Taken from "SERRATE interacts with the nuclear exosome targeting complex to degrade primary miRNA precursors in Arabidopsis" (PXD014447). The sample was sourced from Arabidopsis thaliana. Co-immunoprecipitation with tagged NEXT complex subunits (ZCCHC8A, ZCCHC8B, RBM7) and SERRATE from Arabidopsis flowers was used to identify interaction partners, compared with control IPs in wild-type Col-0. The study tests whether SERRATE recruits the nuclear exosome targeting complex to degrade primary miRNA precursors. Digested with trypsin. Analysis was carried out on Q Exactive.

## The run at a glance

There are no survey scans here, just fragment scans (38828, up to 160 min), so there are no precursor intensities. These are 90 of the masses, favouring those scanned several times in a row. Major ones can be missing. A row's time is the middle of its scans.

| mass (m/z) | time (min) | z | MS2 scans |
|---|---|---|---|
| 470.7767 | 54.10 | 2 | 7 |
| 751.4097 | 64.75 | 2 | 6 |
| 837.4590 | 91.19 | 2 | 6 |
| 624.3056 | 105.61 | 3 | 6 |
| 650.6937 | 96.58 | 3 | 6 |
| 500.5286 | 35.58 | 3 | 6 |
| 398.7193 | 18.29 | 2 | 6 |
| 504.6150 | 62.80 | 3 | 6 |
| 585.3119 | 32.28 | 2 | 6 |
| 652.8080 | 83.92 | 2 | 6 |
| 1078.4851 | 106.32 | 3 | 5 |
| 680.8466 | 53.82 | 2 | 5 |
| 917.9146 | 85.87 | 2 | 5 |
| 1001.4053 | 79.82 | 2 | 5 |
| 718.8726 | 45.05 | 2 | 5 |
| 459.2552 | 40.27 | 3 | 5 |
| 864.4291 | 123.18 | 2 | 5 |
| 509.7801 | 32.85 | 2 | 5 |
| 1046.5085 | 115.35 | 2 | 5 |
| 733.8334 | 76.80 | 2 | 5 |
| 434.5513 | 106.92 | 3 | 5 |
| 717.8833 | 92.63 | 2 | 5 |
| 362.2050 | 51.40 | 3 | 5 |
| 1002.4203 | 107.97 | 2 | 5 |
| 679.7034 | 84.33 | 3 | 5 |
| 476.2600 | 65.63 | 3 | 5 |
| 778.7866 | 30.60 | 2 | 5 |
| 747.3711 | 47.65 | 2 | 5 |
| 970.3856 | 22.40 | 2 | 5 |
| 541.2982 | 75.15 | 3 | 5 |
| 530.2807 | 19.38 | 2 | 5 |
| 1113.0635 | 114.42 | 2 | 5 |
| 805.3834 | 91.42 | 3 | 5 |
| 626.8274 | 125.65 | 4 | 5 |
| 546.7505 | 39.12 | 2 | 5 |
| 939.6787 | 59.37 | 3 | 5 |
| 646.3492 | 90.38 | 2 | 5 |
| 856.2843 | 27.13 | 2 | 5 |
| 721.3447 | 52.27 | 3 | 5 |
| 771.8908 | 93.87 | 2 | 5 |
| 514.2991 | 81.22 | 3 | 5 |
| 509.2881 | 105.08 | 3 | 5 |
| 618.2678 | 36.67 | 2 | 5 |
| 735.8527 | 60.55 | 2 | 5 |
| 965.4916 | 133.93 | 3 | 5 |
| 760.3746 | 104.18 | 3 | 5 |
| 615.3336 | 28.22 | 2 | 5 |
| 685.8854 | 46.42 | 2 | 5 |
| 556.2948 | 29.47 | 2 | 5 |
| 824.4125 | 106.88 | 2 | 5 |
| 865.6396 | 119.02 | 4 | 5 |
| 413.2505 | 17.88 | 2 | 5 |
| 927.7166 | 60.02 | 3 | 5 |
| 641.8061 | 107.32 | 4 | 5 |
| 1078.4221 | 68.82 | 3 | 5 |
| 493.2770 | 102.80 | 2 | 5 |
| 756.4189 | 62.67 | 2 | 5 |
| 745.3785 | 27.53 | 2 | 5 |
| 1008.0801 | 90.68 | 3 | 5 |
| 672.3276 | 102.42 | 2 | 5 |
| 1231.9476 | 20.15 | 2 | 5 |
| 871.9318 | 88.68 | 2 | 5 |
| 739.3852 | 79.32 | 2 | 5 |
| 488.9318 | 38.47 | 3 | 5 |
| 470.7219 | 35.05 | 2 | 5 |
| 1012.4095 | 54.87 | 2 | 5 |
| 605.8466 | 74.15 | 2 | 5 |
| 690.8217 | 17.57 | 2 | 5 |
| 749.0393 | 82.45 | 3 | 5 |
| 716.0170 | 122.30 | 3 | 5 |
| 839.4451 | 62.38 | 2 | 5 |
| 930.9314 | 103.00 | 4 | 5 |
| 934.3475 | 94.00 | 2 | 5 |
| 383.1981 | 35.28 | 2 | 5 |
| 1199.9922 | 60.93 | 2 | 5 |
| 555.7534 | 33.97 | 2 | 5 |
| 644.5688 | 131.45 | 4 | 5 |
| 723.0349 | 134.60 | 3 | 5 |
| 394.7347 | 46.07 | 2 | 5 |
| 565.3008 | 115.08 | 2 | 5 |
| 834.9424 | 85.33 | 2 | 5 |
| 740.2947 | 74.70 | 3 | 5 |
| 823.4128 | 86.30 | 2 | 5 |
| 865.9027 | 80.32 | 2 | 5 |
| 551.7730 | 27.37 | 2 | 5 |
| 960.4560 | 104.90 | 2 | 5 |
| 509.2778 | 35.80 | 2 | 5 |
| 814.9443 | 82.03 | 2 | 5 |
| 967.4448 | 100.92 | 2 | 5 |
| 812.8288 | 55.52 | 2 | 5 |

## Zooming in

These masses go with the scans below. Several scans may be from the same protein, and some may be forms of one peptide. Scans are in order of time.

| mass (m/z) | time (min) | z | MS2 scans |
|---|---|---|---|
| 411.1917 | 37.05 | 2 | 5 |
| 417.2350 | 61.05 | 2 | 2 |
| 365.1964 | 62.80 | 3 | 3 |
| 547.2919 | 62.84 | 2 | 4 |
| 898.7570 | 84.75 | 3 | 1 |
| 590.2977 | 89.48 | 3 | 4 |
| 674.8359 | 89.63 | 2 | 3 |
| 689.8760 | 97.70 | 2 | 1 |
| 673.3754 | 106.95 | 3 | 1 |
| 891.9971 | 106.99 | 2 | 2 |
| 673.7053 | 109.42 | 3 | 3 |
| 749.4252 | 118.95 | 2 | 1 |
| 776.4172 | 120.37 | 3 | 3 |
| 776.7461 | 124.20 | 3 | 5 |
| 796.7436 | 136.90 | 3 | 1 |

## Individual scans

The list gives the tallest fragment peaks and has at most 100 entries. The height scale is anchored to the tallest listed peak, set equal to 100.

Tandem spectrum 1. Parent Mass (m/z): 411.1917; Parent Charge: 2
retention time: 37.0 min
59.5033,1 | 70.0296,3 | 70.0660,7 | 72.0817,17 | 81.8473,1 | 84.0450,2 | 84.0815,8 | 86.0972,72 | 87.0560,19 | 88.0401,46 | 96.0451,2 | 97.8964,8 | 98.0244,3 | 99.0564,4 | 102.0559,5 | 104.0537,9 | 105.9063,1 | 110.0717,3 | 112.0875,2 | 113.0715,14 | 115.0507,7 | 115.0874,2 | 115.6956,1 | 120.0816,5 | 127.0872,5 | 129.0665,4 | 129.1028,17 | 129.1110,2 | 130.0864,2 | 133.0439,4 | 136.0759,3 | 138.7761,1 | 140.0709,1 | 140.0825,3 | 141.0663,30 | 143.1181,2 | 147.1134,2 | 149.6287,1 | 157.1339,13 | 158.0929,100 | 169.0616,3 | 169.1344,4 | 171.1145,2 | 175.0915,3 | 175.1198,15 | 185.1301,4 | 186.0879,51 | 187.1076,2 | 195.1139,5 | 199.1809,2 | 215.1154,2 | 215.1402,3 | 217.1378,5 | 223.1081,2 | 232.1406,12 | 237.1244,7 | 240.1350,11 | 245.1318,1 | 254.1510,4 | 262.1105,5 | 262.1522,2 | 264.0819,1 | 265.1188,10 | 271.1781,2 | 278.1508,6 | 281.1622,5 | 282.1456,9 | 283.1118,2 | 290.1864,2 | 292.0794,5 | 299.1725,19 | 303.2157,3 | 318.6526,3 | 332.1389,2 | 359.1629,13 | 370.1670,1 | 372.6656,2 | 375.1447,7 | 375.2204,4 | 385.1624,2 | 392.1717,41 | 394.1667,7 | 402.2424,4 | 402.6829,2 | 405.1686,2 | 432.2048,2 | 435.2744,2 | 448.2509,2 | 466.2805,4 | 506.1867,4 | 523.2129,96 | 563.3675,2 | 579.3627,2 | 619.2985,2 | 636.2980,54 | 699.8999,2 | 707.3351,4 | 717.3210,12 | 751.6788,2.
ID: NALMC[+57.0215]GR (near certain, 99%)
What each peak is:
86.0972 → immonium L/I
87.0560 → a1+
104.0537 → immonium M
112.0875 → immonium R-NH3
133.0439 → immonium C(cam)
157.1339 → int(AL-CO)
158.0929 → a2+
169.0616 → b2-NH3+
175.1198 → y1+
185.1301 → int(AL)
186.0879 → b2+
215.1154 → y2-NH3+
217.1378 → int(LM-CO)
232.1406 → y2+
245.1318 → int(LM)
262.1105 → y4++
264.0819 → int(MC[+57.0215]-CO)
271.1781 → a3+
281.1622 → b3-H2O+
282.1456 → b3-NH3+
292.0794 → int(MC[+57.0215])
299.1725 → b3+
318.6526 → y5++
375.1447 → y3-NH3+
392.1717 → y3+
402.6829 → prec-NH3++
506.1867 → y4-NH3+
523.2129 → y4+
636.2980 → y5+
707.3351 → y6+

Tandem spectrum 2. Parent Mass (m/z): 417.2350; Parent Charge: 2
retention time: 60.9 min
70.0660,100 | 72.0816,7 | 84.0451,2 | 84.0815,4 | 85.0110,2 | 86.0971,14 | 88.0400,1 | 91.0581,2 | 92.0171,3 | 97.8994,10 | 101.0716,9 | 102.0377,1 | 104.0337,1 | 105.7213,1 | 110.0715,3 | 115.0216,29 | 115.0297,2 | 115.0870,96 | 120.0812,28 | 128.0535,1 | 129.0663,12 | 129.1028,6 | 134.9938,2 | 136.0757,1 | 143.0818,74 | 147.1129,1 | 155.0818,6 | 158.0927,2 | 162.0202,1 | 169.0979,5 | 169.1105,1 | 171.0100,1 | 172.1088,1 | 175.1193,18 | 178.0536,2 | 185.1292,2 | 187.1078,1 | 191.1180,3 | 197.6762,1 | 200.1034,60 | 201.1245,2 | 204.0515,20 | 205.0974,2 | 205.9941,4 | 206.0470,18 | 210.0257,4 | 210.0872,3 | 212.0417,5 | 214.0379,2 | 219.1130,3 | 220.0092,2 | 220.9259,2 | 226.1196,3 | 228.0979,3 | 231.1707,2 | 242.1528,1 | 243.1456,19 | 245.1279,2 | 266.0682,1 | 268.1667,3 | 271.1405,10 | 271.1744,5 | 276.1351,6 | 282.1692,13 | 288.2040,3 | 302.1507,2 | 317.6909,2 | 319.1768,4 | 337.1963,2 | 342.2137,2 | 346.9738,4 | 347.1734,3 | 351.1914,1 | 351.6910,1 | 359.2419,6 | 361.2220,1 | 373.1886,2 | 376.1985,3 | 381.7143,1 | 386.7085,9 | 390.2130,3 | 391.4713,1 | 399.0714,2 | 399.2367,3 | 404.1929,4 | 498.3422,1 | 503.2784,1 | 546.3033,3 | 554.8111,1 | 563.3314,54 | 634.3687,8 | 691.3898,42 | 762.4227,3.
ID: AAGAFGAIR (near certain, 99%)
What each peak is:
86.0971 → immonium L/I
101.0716 → int(AG-CO)
115.0870 → a2+
120.0812 → immonium F
129.0663 → int(AG)
143.0818 → b2+
158.0927 → y1-NH3+
172.1088 → a3+
175.1193 → y1+
185.1292 → int(AI)
191.1180 → int(AF-CO)
200.1034 → b3+
205.0974 → int(FG)
219.1130 → int(AF)
242.1528 → int(GAI)
243.1456 → a4+
271.1405 → b4+
271.1744 → y2-NH3+
276.1351 → int(GAF)
282.1692 → y5++
288.2040 → y2+
317.6909 → y6++
342.2137 → y3-NH3+
347.1734 → int(AGAF)
359.2419 → y3+
381.7143 → y8++
399.2367 → y4-NH3+
546.3033 → y5-NH3+
563.3314 → y5+
634.3687 → y6+
691.3898 → y7+
762.4227 → y8+

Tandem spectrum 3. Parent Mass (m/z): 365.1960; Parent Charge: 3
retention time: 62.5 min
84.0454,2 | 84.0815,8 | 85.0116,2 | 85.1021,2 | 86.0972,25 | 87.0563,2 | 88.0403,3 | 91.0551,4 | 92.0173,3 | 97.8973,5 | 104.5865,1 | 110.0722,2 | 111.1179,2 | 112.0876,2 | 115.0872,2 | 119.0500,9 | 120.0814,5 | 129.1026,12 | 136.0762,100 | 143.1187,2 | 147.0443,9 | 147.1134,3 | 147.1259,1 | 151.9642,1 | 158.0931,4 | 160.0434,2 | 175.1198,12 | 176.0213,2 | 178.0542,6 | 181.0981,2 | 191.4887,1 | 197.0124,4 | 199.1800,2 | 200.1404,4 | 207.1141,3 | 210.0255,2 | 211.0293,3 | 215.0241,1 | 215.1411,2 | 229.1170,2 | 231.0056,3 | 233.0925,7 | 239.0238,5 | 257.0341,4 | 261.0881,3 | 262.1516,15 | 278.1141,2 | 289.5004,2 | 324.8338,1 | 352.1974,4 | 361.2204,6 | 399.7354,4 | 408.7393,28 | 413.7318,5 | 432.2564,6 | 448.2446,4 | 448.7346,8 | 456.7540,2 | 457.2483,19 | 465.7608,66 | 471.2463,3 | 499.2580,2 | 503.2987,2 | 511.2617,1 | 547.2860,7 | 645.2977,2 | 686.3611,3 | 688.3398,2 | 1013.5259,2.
ID: YNLRDAVSR (near certain, 99%)
What each peak is:
86.0972 → immonium L/I
87.0563 → immonium N
88.0403 → immonium D
112.0876 → immonium R-NH3
136.0762 → immonium Y
158.0931 → y1-NH3+
175.1198 → y1+
261.0881 → b2-NH3+
262.1516 → y2+
278.1141 → b2+
352.1974 → y6++
361.2204 → y3+
399.7354 → y7-H2O++
408.7393 → y7++
432.2564 → y4+
456.7540 → y8-H2O++
457.2483 → y8-NH3++
465.7608 → y8++
547.2860 → y5+
645.2977 → b5-NH3+
686.3611 → y6-NH3+

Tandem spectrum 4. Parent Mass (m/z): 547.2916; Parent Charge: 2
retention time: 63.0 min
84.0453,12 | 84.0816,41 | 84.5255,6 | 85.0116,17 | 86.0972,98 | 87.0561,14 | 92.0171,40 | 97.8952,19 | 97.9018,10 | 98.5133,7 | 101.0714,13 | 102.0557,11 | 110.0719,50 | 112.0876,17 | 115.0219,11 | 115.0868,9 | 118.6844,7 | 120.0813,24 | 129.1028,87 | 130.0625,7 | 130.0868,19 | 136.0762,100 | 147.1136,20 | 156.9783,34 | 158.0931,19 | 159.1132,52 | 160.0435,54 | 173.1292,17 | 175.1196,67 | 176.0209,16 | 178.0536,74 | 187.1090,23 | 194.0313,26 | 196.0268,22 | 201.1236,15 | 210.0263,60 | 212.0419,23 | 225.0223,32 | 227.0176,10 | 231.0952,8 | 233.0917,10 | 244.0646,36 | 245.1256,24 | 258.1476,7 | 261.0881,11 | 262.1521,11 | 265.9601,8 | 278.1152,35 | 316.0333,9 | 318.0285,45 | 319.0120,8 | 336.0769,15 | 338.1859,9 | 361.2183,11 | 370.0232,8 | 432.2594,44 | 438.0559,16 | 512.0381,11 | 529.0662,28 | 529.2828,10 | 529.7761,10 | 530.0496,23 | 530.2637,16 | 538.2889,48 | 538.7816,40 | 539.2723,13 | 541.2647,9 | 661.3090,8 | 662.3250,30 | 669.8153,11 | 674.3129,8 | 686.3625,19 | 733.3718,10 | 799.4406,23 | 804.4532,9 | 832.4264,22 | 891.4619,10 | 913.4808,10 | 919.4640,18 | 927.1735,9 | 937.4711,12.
The same neutral mass as scan 3, at another charge. The peaks in common include that scan's b2+, y1+, y2+, y3+ and y4+.
ID: YNLRDAVSR (near certain, 99%)
What each peak is:
86.0972 → immonium L/I
87.0561 → immonium N
112.0876 → immonium R-NH3
136.0762 → immonium Y
158.0931 → y1-NH3+
175.1196 → y1+
245.1256 → y2-NH3+
258.1476 → int(AVS)
261.0881 → b2-NH3+
262.1521 → y2+
278.1152 → b2+
361.2183 → y3+
432.2594 → y4+
529.2828 → b4-H2O+
530.2637 → b4-NH3+
538.2889 → prec-H2O++
538.7816 → prec-NH3++
662.3250 → b5+
686.3625 → y6-NH3+
733.3718 → b6+
799.4406 → y7-NH3+
832.4264 → b7+
913.4808 → y8-NH3+
919.4640 → b8+

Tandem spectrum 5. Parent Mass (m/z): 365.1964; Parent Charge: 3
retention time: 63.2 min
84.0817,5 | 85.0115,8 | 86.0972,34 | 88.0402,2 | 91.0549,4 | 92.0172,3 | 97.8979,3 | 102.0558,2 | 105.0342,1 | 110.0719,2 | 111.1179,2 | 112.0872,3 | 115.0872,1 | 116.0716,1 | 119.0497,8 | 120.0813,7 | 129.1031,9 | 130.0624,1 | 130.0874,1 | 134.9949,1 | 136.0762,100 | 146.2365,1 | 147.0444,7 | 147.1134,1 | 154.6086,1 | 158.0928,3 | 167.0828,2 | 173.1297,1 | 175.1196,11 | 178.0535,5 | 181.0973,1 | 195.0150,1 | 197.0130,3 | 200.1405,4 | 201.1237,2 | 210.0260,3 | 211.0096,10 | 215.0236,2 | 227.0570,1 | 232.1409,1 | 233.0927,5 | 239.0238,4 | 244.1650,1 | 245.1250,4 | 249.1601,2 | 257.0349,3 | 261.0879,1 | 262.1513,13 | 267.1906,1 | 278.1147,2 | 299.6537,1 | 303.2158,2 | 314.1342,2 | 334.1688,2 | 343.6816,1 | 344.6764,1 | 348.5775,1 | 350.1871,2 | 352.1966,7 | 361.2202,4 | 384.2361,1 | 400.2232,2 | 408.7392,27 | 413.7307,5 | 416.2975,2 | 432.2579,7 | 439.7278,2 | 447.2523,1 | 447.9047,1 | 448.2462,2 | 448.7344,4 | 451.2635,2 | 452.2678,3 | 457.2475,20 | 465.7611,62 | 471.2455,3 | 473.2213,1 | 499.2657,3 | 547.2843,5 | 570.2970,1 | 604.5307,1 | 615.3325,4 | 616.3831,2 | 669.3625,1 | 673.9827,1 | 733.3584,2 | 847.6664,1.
The same precursor as scan 3. The peaks in common include that scan's y1+, y2+, y3+, y4+, y5+, y6++, y7++ and y8++.
ID: YNLRDAVSR (near certain, 99%)
What each peak is:
86.0972 → immonium L/I
88.0402 → immonium D
112.0872 → immonium R-NH3
136.0762 → immonium Y
158.0928 → y1-NH3+
175.1196 → y1+
245.1250 → y2-NH3+
261.0879 → b2-NH3+
262.1513 → y2+
278.1147 → b2+
343.6816 → y6-NH3++
352.1966 → y6++
361.2202 → y3+
384.2361 → int(NLR)
400.2232 → y7-NH3++
408.7392 → y7++
432.2579 → y4+
457.2475 → y8-NH3++
465.7611 → y8++
499.2657 → int(NLRD)
547.2843 → y5+
733.3584 → b6+

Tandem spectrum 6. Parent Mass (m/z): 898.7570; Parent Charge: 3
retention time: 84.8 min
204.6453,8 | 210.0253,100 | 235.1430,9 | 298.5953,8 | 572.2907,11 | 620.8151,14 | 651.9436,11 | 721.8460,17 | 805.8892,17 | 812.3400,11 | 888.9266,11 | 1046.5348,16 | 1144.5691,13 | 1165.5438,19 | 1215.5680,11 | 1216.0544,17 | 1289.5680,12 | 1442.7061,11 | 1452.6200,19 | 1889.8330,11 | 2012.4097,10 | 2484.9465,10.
ID: VYTSSTSYRDEYPPPKNALMC[+57.0215]GR selected as M+2 (toss-up, 60%); alternatively anything else (toss-up, 40%)
What each peak is:
235.1430 → a2+
572.2907 → y10++
620.8151 → y11++
1046.5348 → y9+
1215.5680 → y21++
1289.5680 → b11+
1452.6200 → b12+

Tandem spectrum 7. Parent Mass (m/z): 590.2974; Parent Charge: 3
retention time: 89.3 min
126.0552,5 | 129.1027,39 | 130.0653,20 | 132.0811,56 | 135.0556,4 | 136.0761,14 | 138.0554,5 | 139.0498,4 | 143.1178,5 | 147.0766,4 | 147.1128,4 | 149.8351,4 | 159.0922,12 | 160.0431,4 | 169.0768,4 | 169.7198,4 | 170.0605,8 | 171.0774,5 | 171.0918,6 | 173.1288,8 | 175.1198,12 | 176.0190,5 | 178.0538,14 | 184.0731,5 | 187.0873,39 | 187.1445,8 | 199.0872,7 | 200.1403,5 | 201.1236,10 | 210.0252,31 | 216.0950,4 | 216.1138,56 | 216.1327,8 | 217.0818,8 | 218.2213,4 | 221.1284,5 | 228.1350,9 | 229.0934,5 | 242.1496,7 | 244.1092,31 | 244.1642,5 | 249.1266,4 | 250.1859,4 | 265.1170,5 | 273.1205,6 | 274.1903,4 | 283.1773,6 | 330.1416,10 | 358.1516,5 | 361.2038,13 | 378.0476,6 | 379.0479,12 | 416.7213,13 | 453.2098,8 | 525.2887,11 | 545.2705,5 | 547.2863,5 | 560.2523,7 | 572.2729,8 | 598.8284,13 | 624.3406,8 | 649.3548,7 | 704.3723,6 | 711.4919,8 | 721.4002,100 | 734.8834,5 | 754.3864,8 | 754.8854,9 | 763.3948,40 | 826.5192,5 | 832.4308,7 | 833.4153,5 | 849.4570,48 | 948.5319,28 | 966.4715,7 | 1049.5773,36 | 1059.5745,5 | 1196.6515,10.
ID: GWGGNTFTVQPGKTYR (near certain, 99%)
What each peak is:
136.0761 → immonium Y
159.0922 → immonium W
173.1288 → int(TV-CO)
175.1198 → y1+
200.1403 → int(VQ-CO)
201.1236 → int(TV)
216.1138 → a2+
221.1284 → int(TF-CO)
228.1350 → int(VQ)
229.0934 → int(GGN)
244.1092 → b2+
249.1266 → int(TF)
265.1170 → int(TY)
273.1205 → int(GNT)
283.1773 → int(PGK)
330.1416 → int(GGNT)
358.1516 → b4+
361.2038 → y6++
416.7213 → y7-NH3++
525.2887 → y9++
547.2863 → int(PGKTY)
598.8284 → y10++
624.3406 → y5+
649.3548 → y11++
704.3723 → y6-NH3+
721.4002 → y6+
734.8834 → y13++
754.3864 → y14-H2O++
754.8854 → y14-NH3++
763.3948 → y14++
832.4308 → y7-NH3+
849.4570 → y7+
948.5319 → y8+
1049.5773 → y9+
1196.6515 → y10+

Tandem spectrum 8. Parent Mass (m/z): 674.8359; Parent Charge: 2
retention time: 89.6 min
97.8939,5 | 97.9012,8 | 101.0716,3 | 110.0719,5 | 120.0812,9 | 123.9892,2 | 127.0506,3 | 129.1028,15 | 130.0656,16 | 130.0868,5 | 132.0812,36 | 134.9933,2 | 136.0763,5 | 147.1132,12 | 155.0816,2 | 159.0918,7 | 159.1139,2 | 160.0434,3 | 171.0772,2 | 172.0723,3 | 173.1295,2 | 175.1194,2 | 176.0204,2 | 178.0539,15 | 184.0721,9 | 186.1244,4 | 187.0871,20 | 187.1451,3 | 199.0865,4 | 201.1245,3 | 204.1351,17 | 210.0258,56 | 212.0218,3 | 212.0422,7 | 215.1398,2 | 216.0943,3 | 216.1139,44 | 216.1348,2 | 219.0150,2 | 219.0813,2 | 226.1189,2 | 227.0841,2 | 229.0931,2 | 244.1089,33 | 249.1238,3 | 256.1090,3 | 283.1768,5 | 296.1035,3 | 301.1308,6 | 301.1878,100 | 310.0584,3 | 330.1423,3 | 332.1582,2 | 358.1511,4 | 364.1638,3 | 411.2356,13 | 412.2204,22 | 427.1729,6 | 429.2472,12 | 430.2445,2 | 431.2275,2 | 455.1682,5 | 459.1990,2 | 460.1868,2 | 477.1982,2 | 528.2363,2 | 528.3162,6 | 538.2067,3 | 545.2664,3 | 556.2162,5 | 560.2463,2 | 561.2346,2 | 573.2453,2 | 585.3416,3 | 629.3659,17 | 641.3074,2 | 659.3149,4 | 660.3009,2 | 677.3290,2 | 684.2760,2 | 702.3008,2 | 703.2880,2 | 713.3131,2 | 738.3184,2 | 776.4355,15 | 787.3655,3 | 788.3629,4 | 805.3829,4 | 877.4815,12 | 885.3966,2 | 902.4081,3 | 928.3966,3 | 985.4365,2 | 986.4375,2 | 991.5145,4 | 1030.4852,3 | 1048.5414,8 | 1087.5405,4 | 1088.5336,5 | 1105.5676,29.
Compared with scan 7, this peptide measures about 420.21 Da lighter. The peaks in common include scan 7's b2+ and b4+. Shifted by that mass: scan 7's y6+ to 301.1878 (y3+ here), y7+ to 429.2472 (y4+ here), y8+ to 528.3162 (y5+ here), y9+ to 629.3659 (y6+ here), y10+ to 776.4355 (y7+ here).
ID: GWGGNTFTVQPGK (near certain, 99%)
What each peak is:
101.0716 → immonium Q
120.0812 → immonium F
129.1028 → y1-H2O+
130.0868 → y1-NH3+
147.1132 → y1+
155.0816 → int(PG)
159.0918 → immonium W
172.0723 → int(GN)
173.1295 → int(TV-CO)
186.1244 → y2-H2O+
201.1245 → int(TV)
204.1351 → y2+
216.1139 → a2+
226.1189 → int(QP)
229.0931 → int(GGN)
244.1089 → b2+
249.1238 → int(TF)
283.1768 → y3-H2O+
301.1308 → b3+
301.1878 → y3+
330.1423 → int(GGNT)
358.1511 → b4+
411.2356 → y4-H2O+
412.2204 → y4-NH3+
429.2472 → y4+
455.1682 → b5-NH3+
528.3162 → y5+
556.2162 → b6-NH3+
573.2453 → b6+
629.3659 → y6+
702.3008 → b7-H2O+
703.2880 → b7-NH3+
776.4355 → y7+
877.4815 → y8+
1030.4852 → b10-H2O+
1048.5414 → y10+
1088.5336 → y11-NH3+
1105.5676 → y11+

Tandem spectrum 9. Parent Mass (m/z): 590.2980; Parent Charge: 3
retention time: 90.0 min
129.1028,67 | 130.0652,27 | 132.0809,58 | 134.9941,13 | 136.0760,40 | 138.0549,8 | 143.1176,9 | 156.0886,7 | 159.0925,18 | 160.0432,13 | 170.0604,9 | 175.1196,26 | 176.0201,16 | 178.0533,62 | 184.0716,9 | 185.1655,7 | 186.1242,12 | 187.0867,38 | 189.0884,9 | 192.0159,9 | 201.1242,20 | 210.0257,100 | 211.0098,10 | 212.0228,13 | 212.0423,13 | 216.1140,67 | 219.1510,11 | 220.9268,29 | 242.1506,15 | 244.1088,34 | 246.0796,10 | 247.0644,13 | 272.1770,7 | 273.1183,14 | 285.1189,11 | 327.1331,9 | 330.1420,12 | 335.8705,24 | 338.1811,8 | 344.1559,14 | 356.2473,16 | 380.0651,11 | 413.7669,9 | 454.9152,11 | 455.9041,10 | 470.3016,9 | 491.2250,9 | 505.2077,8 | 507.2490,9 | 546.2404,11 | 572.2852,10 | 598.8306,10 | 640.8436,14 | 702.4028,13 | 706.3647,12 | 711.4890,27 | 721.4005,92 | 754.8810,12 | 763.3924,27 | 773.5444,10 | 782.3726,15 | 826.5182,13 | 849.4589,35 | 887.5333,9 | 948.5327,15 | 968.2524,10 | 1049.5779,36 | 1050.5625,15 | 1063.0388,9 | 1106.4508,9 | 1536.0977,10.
The same precursor as scan 7. Shared peaks include that scan's b2+, y1+, y6+, y7+, y8+, y9+, y10++ and y14++.
ID: GWGGNTFTVQPGKTYR (near certain, 99%)
What each peak is:
136.0760 → immonium Y
159.0925 → immonium W
175.1196 → y1+
216.1140 → a2+
244.1088 → b2+
273.1183 → int(GNT)
330.1420 → int(GGNT)
338.1811 → y2+
598.8306 → y10++
640.8436 → y11-NH3++
706.3647 → y12++
721.4005 → y6+
754.8810 → y14-NH3++
763.3924 → y14++
849.4589 → y7+
948.5327 → y8+
1049.5779 → y9+

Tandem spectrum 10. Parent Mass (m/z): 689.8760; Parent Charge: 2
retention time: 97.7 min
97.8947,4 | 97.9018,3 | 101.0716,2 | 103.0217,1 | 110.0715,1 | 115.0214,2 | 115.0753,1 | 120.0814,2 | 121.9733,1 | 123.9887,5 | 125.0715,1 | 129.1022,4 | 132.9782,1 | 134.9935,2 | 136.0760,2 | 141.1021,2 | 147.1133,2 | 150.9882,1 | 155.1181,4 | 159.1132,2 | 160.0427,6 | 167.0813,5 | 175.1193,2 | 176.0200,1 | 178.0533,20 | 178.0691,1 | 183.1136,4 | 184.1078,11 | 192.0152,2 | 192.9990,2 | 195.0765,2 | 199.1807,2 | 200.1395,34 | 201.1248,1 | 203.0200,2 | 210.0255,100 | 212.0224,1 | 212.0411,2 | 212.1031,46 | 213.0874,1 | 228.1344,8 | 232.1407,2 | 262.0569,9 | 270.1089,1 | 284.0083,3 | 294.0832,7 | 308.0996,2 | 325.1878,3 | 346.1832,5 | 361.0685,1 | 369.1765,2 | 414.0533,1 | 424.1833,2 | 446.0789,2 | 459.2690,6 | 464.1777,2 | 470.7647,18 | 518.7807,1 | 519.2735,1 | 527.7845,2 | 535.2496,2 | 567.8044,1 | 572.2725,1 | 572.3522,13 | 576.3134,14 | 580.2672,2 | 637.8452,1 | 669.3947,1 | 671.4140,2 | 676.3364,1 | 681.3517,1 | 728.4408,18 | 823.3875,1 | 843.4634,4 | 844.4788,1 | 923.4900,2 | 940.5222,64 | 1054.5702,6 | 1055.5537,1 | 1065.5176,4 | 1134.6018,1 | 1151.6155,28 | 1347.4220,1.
ID: NLPNPDGVLINGR (near certain, 99%)
What each peak is:
175.1193 → y1+
184.1078 → int(PN-CO)
200.1395 → a2+
212.1031 → int(PN)
213.0874 → int(PD)
228.1344 → b2+
232.1407 → y2+
270.1089 → int(PDG)
325.1878 → b3+
346.1832 → y3+
369.1765 → int(PDGV)
424.1833 → int(PNPD)
459.2690 → y4+
470.7647 → y9++
518.7807 → y10-H2O++
519.2735 → y10-NH3++
527.7845 → y10++
567.8044 → y11-NH3++
572.3522 → y5+
576.3134 → y11++
671.4140 → y6+
728.4408 → y7+
843.4634 → y8+
923.4900 → y9-NH3+
940.5222 → y9+
1054.5702 → y10+
1134.6018 → y11-NH3+
1151.6155 → y11+

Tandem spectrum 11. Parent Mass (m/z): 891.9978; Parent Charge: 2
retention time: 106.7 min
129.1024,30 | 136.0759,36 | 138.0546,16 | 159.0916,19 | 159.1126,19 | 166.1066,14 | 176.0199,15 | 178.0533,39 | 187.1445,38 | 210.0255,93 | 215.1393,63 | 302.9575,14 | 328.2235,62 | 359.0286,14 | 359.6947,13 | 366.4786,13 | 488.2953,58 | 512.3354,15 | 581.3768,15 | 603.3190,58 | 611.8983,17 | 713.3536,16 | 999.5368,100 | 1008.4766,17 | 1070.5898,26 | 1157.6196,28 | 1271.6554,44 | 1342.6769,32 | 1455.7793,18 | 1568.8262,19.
ID: TIILANSAPWIN[+0.9840]GKQR (near certain, 99%)
What each peak is:
159.0916 → immonium W
187.1445 → a2+
215.1393 → b2+
328.2235 → b3+
488.2953 → y4+
512.3354 → b5+
603.3190 → y5+
999.5368 → y8+
1070.5898 → y9+
1157.6196 → y10+
1271.6554 → y11+
1342.6769 → y12+
1455.7793 → y13+
1568.8262 → y14+

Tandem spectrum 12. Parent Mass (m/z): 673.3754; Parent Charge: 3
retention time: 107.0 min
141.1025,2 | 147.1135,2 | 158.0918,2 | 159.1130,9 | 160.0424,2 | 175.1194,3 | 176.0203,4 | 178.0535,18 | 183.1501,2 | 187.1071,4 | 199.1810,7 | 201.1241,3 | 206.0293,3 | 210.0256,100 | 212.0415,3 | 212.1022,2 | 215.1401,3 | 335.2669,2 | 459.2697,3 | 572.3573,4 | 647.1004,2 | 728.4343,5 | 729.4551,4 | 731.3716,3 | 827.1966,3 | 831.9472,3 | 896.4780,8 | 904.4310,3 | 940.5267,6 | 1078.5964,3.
Compared with scan 10, the neutral mass is about 639.37 Da heavier. Recurring here: that scan's y1+, y4+, y5+, y7+ and y9+.
ID: LLEAGRNLPNPDGVLINGR (very likely, 90%)
What each peak is:
158.0918 → y1-NH3+
175.1194 → y1+
199.1810 → a2+
459.2697 → y4+
572.3573 → y5+
728.4343 → y7+
831.9472 → y16++
896.4780 → y17++
940.5267 → y9+
1078.5964 → b10+

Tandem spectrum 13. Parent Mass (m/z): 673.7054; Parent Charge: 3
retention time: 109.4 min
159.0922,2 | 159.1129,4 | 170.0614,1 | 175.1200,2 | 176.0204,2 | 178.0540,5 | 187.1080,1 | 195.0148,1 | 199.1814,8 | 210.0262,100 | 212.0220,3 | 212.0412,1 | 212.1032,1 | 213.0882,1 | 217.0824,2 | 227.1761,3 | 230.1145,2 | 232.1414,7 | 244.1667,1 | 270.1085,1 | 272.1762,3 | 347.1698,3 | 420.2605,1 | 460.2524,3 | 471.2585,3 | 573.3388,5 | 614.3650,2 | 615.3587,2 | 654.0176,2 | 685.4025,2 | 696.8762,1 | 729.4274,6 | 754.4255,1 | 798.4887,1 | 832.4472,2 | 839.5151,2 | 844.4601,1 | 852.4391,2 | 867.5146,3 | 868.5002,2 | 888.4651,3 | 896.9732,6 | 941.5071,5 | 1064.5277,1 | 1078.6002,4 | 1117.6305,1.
Against scan 12, the neutral mass is about 0.99 Da heavier. The peaks in common include that scan's b10+ and y1+. Shifted by that mass, divided by the ion's charge: that scan's y4+ to 460.2524, y5+ to 573.3388, y7+ to 729.4274, y9+ to 941.5071, y16++ to 832.4472.
ID: LLEAGRNLPNPDGVLIN[+0.9840]GR (near certain, 99%)
What each peak is:
175.1200 → y1+
199.1814 → a2+
227.1761 → b2+
232.1414 → y2+
270.1085 → int(PDG)
347.1698 → y3+
460.2524 → y4+
471.2585 → y9++
573.3388 → y5+
729.4274 → y7+
754.4255 → b7+
832.4472 → y16++
839.5151 → a8+
844.4601 → y8+
867.5146 → b8+
888.4651 → y17-NH3++
896.9732 → y17++
941.5071 → y9+
1078.6002 → b10+

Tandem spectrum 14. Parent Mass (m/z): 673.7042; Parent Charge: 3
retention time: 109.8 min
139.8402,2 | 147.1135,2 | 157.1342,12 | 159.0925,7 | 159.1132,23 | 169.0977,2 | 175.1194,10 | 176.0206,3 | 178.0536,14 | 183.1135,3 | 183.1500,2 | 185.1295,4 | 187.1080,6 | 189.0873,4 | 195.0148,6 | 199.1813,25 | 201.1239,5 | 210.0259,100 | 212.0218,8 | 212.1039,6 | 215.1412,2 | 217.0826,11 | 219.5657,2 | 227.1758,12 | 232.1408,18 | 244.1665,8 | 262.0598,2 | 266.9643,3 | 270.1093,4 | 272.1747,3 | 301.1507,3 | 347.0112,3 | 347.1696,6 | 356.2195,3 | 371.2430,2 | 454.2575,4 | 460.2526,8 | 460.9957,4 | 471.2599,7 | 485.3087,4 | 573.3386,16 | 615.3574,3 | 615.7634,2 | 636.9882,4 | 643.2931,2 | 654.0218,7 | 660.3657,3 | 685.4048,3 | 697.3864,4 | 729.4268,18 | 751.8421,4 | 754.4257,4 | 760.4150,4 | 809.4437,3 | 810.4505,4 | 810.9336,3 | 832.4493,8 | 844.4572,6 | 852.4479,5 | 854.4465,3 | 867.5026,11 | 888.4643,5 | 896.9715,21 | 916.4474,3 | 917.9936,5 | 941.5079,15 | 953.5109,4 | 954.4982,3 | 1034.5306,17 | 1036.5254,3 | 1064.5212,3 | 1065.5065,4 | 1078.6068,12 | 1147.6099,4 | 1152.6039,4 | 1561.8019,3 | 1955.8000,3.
Same precursor as scan 13 and at about the same time. The peaks in common include that scan's y4+, y5+, y7+, y8+, y9+, y9++, y16++ and y17++.
ID: LLEAGRNLPNPDGVLIN[+0.9840]GR (near certain, 99%)
What each peak is:
175.1194 → y1+
199.1813 → a2+
227.1758 → b2+
232.1408 → y2+
270.1093 → int(PDG)
347.1696 → y3+
356.2195 → b3+
460.2526 → y4+
471.2599 → y9++
573.3386 → y5+
729.4268 → y7+
754.4257 → b7+
832.4493 → y16++
844.4572 → y8+
867.5026 → b8+
888.4643 → y17-NH3++
896.9715 → y17++
941.5079 → y9+
953.5109 → y18++
1078.6068 → b10+
1152.6039 → y11+

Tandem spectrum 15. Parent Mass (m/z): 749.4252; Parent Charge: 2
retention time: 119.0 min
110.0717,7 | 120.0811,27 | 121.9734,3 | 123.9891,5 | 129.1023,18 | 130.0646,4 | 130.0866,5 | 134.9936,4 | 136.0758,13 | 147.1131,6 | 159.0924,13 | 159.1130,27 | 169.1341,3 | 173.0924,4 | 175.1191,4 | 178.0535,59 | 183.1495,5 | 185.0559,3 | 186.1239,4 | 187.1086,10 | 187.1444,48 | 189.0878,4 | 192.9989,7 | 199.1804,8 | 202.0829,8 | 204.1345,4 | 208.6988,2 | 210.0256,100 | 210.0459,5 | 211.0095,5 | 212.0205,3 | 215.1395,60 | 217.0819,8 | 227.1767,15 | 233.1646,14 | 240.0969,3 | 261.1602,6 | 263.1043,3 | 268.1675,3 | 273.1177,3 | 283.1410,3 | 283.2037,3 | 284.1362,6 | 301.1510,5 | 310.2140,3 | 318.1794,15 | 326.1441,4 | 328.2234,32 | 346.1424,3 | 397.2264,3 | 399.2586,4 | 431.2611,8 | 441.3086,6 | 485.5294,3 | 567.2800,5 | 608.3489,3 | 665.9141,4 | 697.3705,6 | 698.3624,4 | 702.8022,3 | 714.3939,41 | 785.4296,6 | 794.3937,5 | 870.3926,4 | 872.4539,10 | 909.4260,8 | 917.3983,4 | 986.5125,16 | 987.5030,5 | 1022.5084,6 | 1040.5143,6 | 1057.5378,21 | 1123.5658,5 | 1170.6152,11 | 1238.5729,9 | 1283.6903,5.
Against scan 11, the neutral mass is about 285.15 Da lighter. The peaks in common include that scan's b2+ and b3+. Moved by the same mass: that scan's y5+ to 318.1794 (y3+ here), y8+ to 714.3939 (y6+ here), y9+ to 785.4296 (y7+ here), y11+ to 986.5125 (y9+ here), y12+ to 1057.5378 (y10+ here).
ID: TIILANSAPWINGK (near certain, 99%)
What each peak is:
129.1023 → y1-H2O+
130.0866 → y1-NH3+
147.1131 → y1+
159.0924 → immonium W
186.1239 → y2-H2O+
187.1086 → y2-NH3+
187.1444 → a2+
199.1804 → int(II-CO)
202.0829 → int(NS)
204.1345 → y2+
215.1395 → b2+
227.1767 → int(II)
273.1177 → int(ANS)
301.1510 → y3-NH3+
310.2140 → b3-H2O+
318.1794 → y3+
328.2234 → b3+
397.2264 → int(PWI)
431.2611 → y4+
441.3086 → b4+
697.3705 → y6-NH3+
714.3939 → y6+
785.4296 → y7+
872.4539 → y8+
986.5125 → y9+
1040.5143 → y10-NH3+
1057.5378 → y10+
1170.6152 → y11+

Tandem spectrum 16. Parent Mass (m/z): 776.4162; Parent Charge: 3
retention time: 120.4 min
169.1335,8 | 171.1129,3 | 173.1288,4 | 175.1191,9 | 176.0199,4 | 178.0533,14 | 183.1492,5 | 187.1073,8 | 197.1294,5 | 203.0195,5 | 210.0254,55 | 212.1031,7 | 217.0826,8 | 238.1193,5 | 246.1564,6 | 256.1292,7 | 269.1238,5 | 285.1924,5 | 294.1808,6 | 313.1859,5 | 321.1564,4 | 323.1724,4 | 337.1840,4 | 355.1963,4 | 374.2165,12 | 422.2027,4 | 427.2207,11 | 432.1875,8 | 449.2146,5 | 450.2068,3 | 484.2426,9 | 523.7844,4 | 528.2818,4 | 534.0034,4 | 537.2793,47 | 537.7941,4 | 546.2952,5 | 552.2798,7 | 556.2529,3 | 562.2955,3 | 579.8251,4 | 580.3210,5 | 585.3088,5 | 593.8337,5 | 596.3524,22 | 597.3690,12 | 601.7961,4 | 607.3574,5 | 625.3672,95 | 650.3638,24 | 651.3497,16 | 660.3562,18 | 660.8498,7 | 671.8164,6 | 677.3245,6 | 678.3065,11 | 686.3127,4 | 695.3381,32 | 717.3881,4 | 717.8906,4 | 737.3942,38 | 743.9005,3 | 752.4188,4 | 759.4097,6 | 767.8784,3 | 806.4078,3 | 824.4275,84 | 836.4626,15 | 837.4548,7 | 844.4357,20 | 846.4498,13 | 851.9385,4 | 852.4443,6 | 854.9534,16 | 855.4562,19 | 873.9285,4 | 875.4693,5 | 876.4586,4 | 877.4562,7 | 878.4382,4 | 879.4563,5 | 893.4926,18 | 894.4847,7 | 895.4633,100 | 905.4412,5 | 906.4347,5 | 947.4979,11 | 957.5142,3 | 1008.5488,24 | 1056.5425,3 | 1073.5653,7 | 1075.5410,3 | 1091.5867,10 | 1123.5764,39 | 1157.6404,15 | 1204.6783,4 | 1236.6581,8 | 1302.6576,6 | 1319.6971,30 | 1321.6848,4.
ID: KGVSGPVPNGPTLDIASSLYQAR (near certain, 99%)
What each peak is:
169.1335 → int(PV-CO)
175.1191 → y1+
187.1073 → int(VS)
197.1294 → int(PV)
212.1031 → int(PN)
238.1193 → int(GPT-H2O)
246.1564 → y2+
256.1292 → int(GPT)
269.1238 → int(PNG)
285.1924 → b3+
294.1808 → int(PVP)
313.1859 → b7++
355.1963 → b4-NH3+
374.2165 → y3+
427.2207 → int(PTLD)
537.2793 → y4+
546.2952 → b12++
562.2955 → y10++
593.8337 → b13-H2O++
597.3690 → a7+
607.3574 → b7-H2O+
625.3672 → b7+
650.3638 → y5+
651.3497 → b14-H2O++
660.3562 → b14++
660.8498 → y12-NH3++
717.8906 → y13++
737.3942 → y6+
743.9005 → b16-NH3++
752.4188 → b16++
824.4275 → y7+
836.4626 → b9+
851.9385 → y16++
852.4443 → y16++ isotope
875.4693 → b10-H2O+
876.4586 → b10-NH3+
877.4562 → y8-H2O+
878.4382 → y8-NH3+
893.4926 → b10+
895.4633 → y8+
1008.5488 → y9+
1073.5653 → b12-H2O+
1091.5867 → b12+
1123.5764 → y10+
1204.6783 → b13+
1236.6581 → y11+
1319.6971 → b14+

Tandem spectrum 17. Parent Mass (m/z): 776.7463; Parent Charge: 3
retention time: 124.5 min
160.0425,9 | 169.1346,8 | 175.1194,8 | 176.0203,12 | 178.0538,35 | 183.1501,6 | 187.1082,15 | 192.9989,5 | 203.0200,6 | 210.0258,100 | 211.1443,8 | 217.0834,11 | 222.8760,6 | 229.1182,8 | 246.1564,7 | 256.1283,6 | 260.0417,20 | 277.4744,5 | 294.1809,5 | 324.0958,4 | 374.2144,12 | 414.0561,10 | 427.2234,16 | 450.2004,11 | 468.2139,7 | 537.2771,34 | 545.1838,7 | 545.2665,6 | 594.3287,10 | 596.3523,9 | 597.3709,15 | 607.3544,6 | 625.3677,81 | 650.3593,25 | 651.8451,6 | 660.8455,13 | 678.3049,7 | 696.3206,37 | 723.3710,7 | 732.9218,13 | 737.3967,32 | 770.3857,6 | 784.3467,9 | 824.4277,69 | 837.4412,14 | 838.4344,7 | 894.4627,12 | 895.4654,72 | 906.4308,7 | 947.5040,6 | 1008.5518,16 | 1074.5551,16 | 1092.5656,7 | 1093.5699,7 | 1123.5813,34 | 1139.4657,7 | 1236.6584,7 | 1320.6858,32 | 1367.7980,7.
Relative to scan 16, the neutral mass is about 0.99 Da heavier. Shared peaks include that scan's y4+, y5+, y6+, y7+, y8+, y9+, y10+ and y11+. Moved by the same mass, divided by the ion's charge: scan 16's b9+ to 837.4412, b10+ to 894.4627, b12+ to 1092.5656, b14+ to 1320.6858, b14++ to 660.8455.
ID: KGVSGPVPN[+0.9840]GPTLDIASSLYQAR (very likely, 95%)
What each peak is:
175.1194 → y1+
187.1082 → int(VS)
229.1182 → int(LD)
246.1564 → y2+
256.1283 → int(GPT)
294.1809 → int(PVP)
374.2144 → y3+
537.2771 → y4+
594.3287 → b13-H2O++
597.3709 → a7+
607.3544 → b7-H2O+
625.3677 → b7+
650.3593 → y5+
651.8451 → b14-H2O++
660.8455 → b14++
737.3967 → y6+
824.4277 → y7+
837.4412 → b9+
894.4627 → b10+
895.4654 → y8+
1008.5518 → y9+
1074.5551 → b12-H2O+
1092.5656 → b12+
1093.5699 → b12+ isotope
1123.5813 → y10+
1236.6584 → y11+
1320.6858 → b14+

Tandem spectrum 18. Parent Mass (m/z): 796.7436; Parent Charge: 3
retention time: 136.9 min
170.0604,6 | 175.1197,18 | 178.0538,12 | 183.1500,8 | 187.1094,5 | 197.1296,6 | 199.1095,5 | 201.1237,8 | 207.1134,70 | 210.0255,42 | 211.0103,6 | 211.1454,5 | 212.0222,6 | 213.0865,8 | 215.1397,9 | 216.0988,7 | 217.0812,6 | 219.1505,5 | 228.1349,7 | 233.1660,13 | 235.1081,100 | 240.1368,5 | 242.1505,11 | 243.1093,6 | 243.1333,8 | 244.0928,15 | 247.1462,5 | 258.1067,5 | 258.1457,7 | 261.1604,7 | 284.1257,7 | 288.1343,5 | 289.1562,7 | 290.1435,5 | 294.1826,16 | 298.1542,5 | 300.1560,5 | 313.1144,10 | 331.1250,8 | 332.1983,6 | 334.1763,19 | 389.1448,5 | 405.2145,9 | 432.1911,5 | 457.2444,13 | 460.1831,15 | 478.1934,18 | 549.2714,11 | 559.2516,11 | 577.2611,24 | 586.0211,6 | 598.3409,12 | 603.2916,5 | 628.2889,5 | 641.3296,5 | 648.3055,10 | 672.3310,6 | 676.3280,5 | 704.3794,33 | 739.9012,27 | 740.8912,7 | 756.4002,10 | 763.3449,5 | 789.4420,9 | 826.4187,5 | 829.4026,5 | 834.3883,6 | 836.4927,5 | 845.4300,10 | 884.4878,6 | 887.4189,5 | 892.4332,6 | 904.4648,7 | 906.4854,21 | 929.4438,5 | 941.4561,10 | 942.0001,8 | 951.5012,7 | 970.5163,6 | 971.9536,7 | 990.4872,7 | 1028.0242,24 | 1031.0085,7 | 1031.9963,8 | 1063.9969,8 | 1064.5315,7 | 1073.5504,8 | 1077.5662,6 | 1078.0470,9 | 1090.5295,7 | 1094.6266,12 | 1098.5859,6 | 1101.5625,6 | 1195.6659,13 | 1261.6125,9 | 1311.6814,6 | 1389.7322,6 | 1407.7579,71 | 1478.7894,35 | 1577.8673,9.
ID: YAVN[+0.9840]GASFVAPDTPLKLADYFK (near certain, 99%)
What each peak is:
183.1500 → int(PL-CO)
199.1095 → int(TP)
207.1134 → a2+
211.1454 → int(PL)
213.0865 → int(PD)
216.0988 → int(GAS)
217.0812 → int(DT)
219.1505 → int(FV-CO)
235.1081 → b2+
244.0928 → int(N[+0.9840]GA)
247.1462 → int(FV)
284.1257 → int(APD)
294.1826 → y2+
300.1560 → int(LAD)
331.1250 → int(N[+0.9840]GAS)
334.1763 → b3+
405.2145 → int(ASFV)
457.2444 → y3+
549.2714 → a6+
559.2516 → b6-H2O+
577.2611 → b6+
598.3409 → y10++
704.3794 → y12++
739.9012 → y13++
756.4002 → y6+
789.4420 → y14++
884.4878 → y7+
892.4332 → b9-H2O+
906.4854 → y16++
942.0001 → y17++
970.5163 → y18++
1028.0242 → y19++
1077.5662 → y20++
1094.6266 → y9+
1195.6659 → y10+
1389.7322 → y12-H2O+
1407.7579 → y12+
1478.7894 → y13+
1577.8673 → y14+

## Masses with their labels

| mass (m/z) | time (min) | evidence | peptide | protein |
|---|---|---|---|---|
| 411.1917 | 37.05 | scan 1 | NALMC[+57.0215]GR | SKS4 |
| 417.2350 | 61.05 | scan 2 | AAGAFGAIR | SKS4 |
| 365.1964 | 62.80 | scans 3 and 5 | YNLRDAVSR | SKS4 |
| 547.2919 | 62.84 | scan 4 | YNLRDAVSR | SKS4 |
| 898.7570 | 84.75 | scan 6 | VYTSSTSYRDEYPPPKNALMC[+57.0215]GR selected as M+2 (uncertain) | SKS4, if the peptide is right |
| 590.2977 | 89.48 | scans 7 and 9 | GWGGNTFTVQPGKTYR | SKS4 |
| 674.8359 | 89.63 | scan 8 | GWGGNTFTVQPGK | SKS4 |
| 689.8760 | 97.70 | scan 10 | NLPNPDGVLINGR | SKS4 |
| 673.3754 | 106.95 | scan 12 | LLEAGRNLPNPDGVLINGR | SKS4 |
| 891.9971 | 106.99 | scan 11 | TIILANSAPWIN[+0.9840]GKQR | SKS4 |
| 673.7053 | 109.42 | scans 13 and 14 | LLEAGRNLPNPDGVLIN[+0.9840]GR | SKS4 |
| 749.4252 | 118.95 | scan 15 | TIILANSAPWINGK | SKS4 |
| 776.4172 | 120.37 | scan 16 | KGVSGPVPNGPTLDIASSLYQAR | SKS4 |
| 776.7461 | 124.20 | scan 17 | KGVSGPVPN[+0.9840]GPTLDIASSLYQAR | SKS4 |
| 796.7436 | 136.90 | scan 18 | YAVN[+0.9840]GASFVAPDTPLKLADYFK | SKS4 |

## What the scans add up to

- Scans 1, 2, 3, 4, 5, 7, 8, 9, 10, 11, 12, 13, 14, 15, 16, 17 and 18: 11 peptides of At4g22010 (SKS4, O65449). These scans cover residues 133-141, 177-211, 297-319, 348-385, 459-467 and 526-532 of its 541 residues. Scan 6 may belong here too.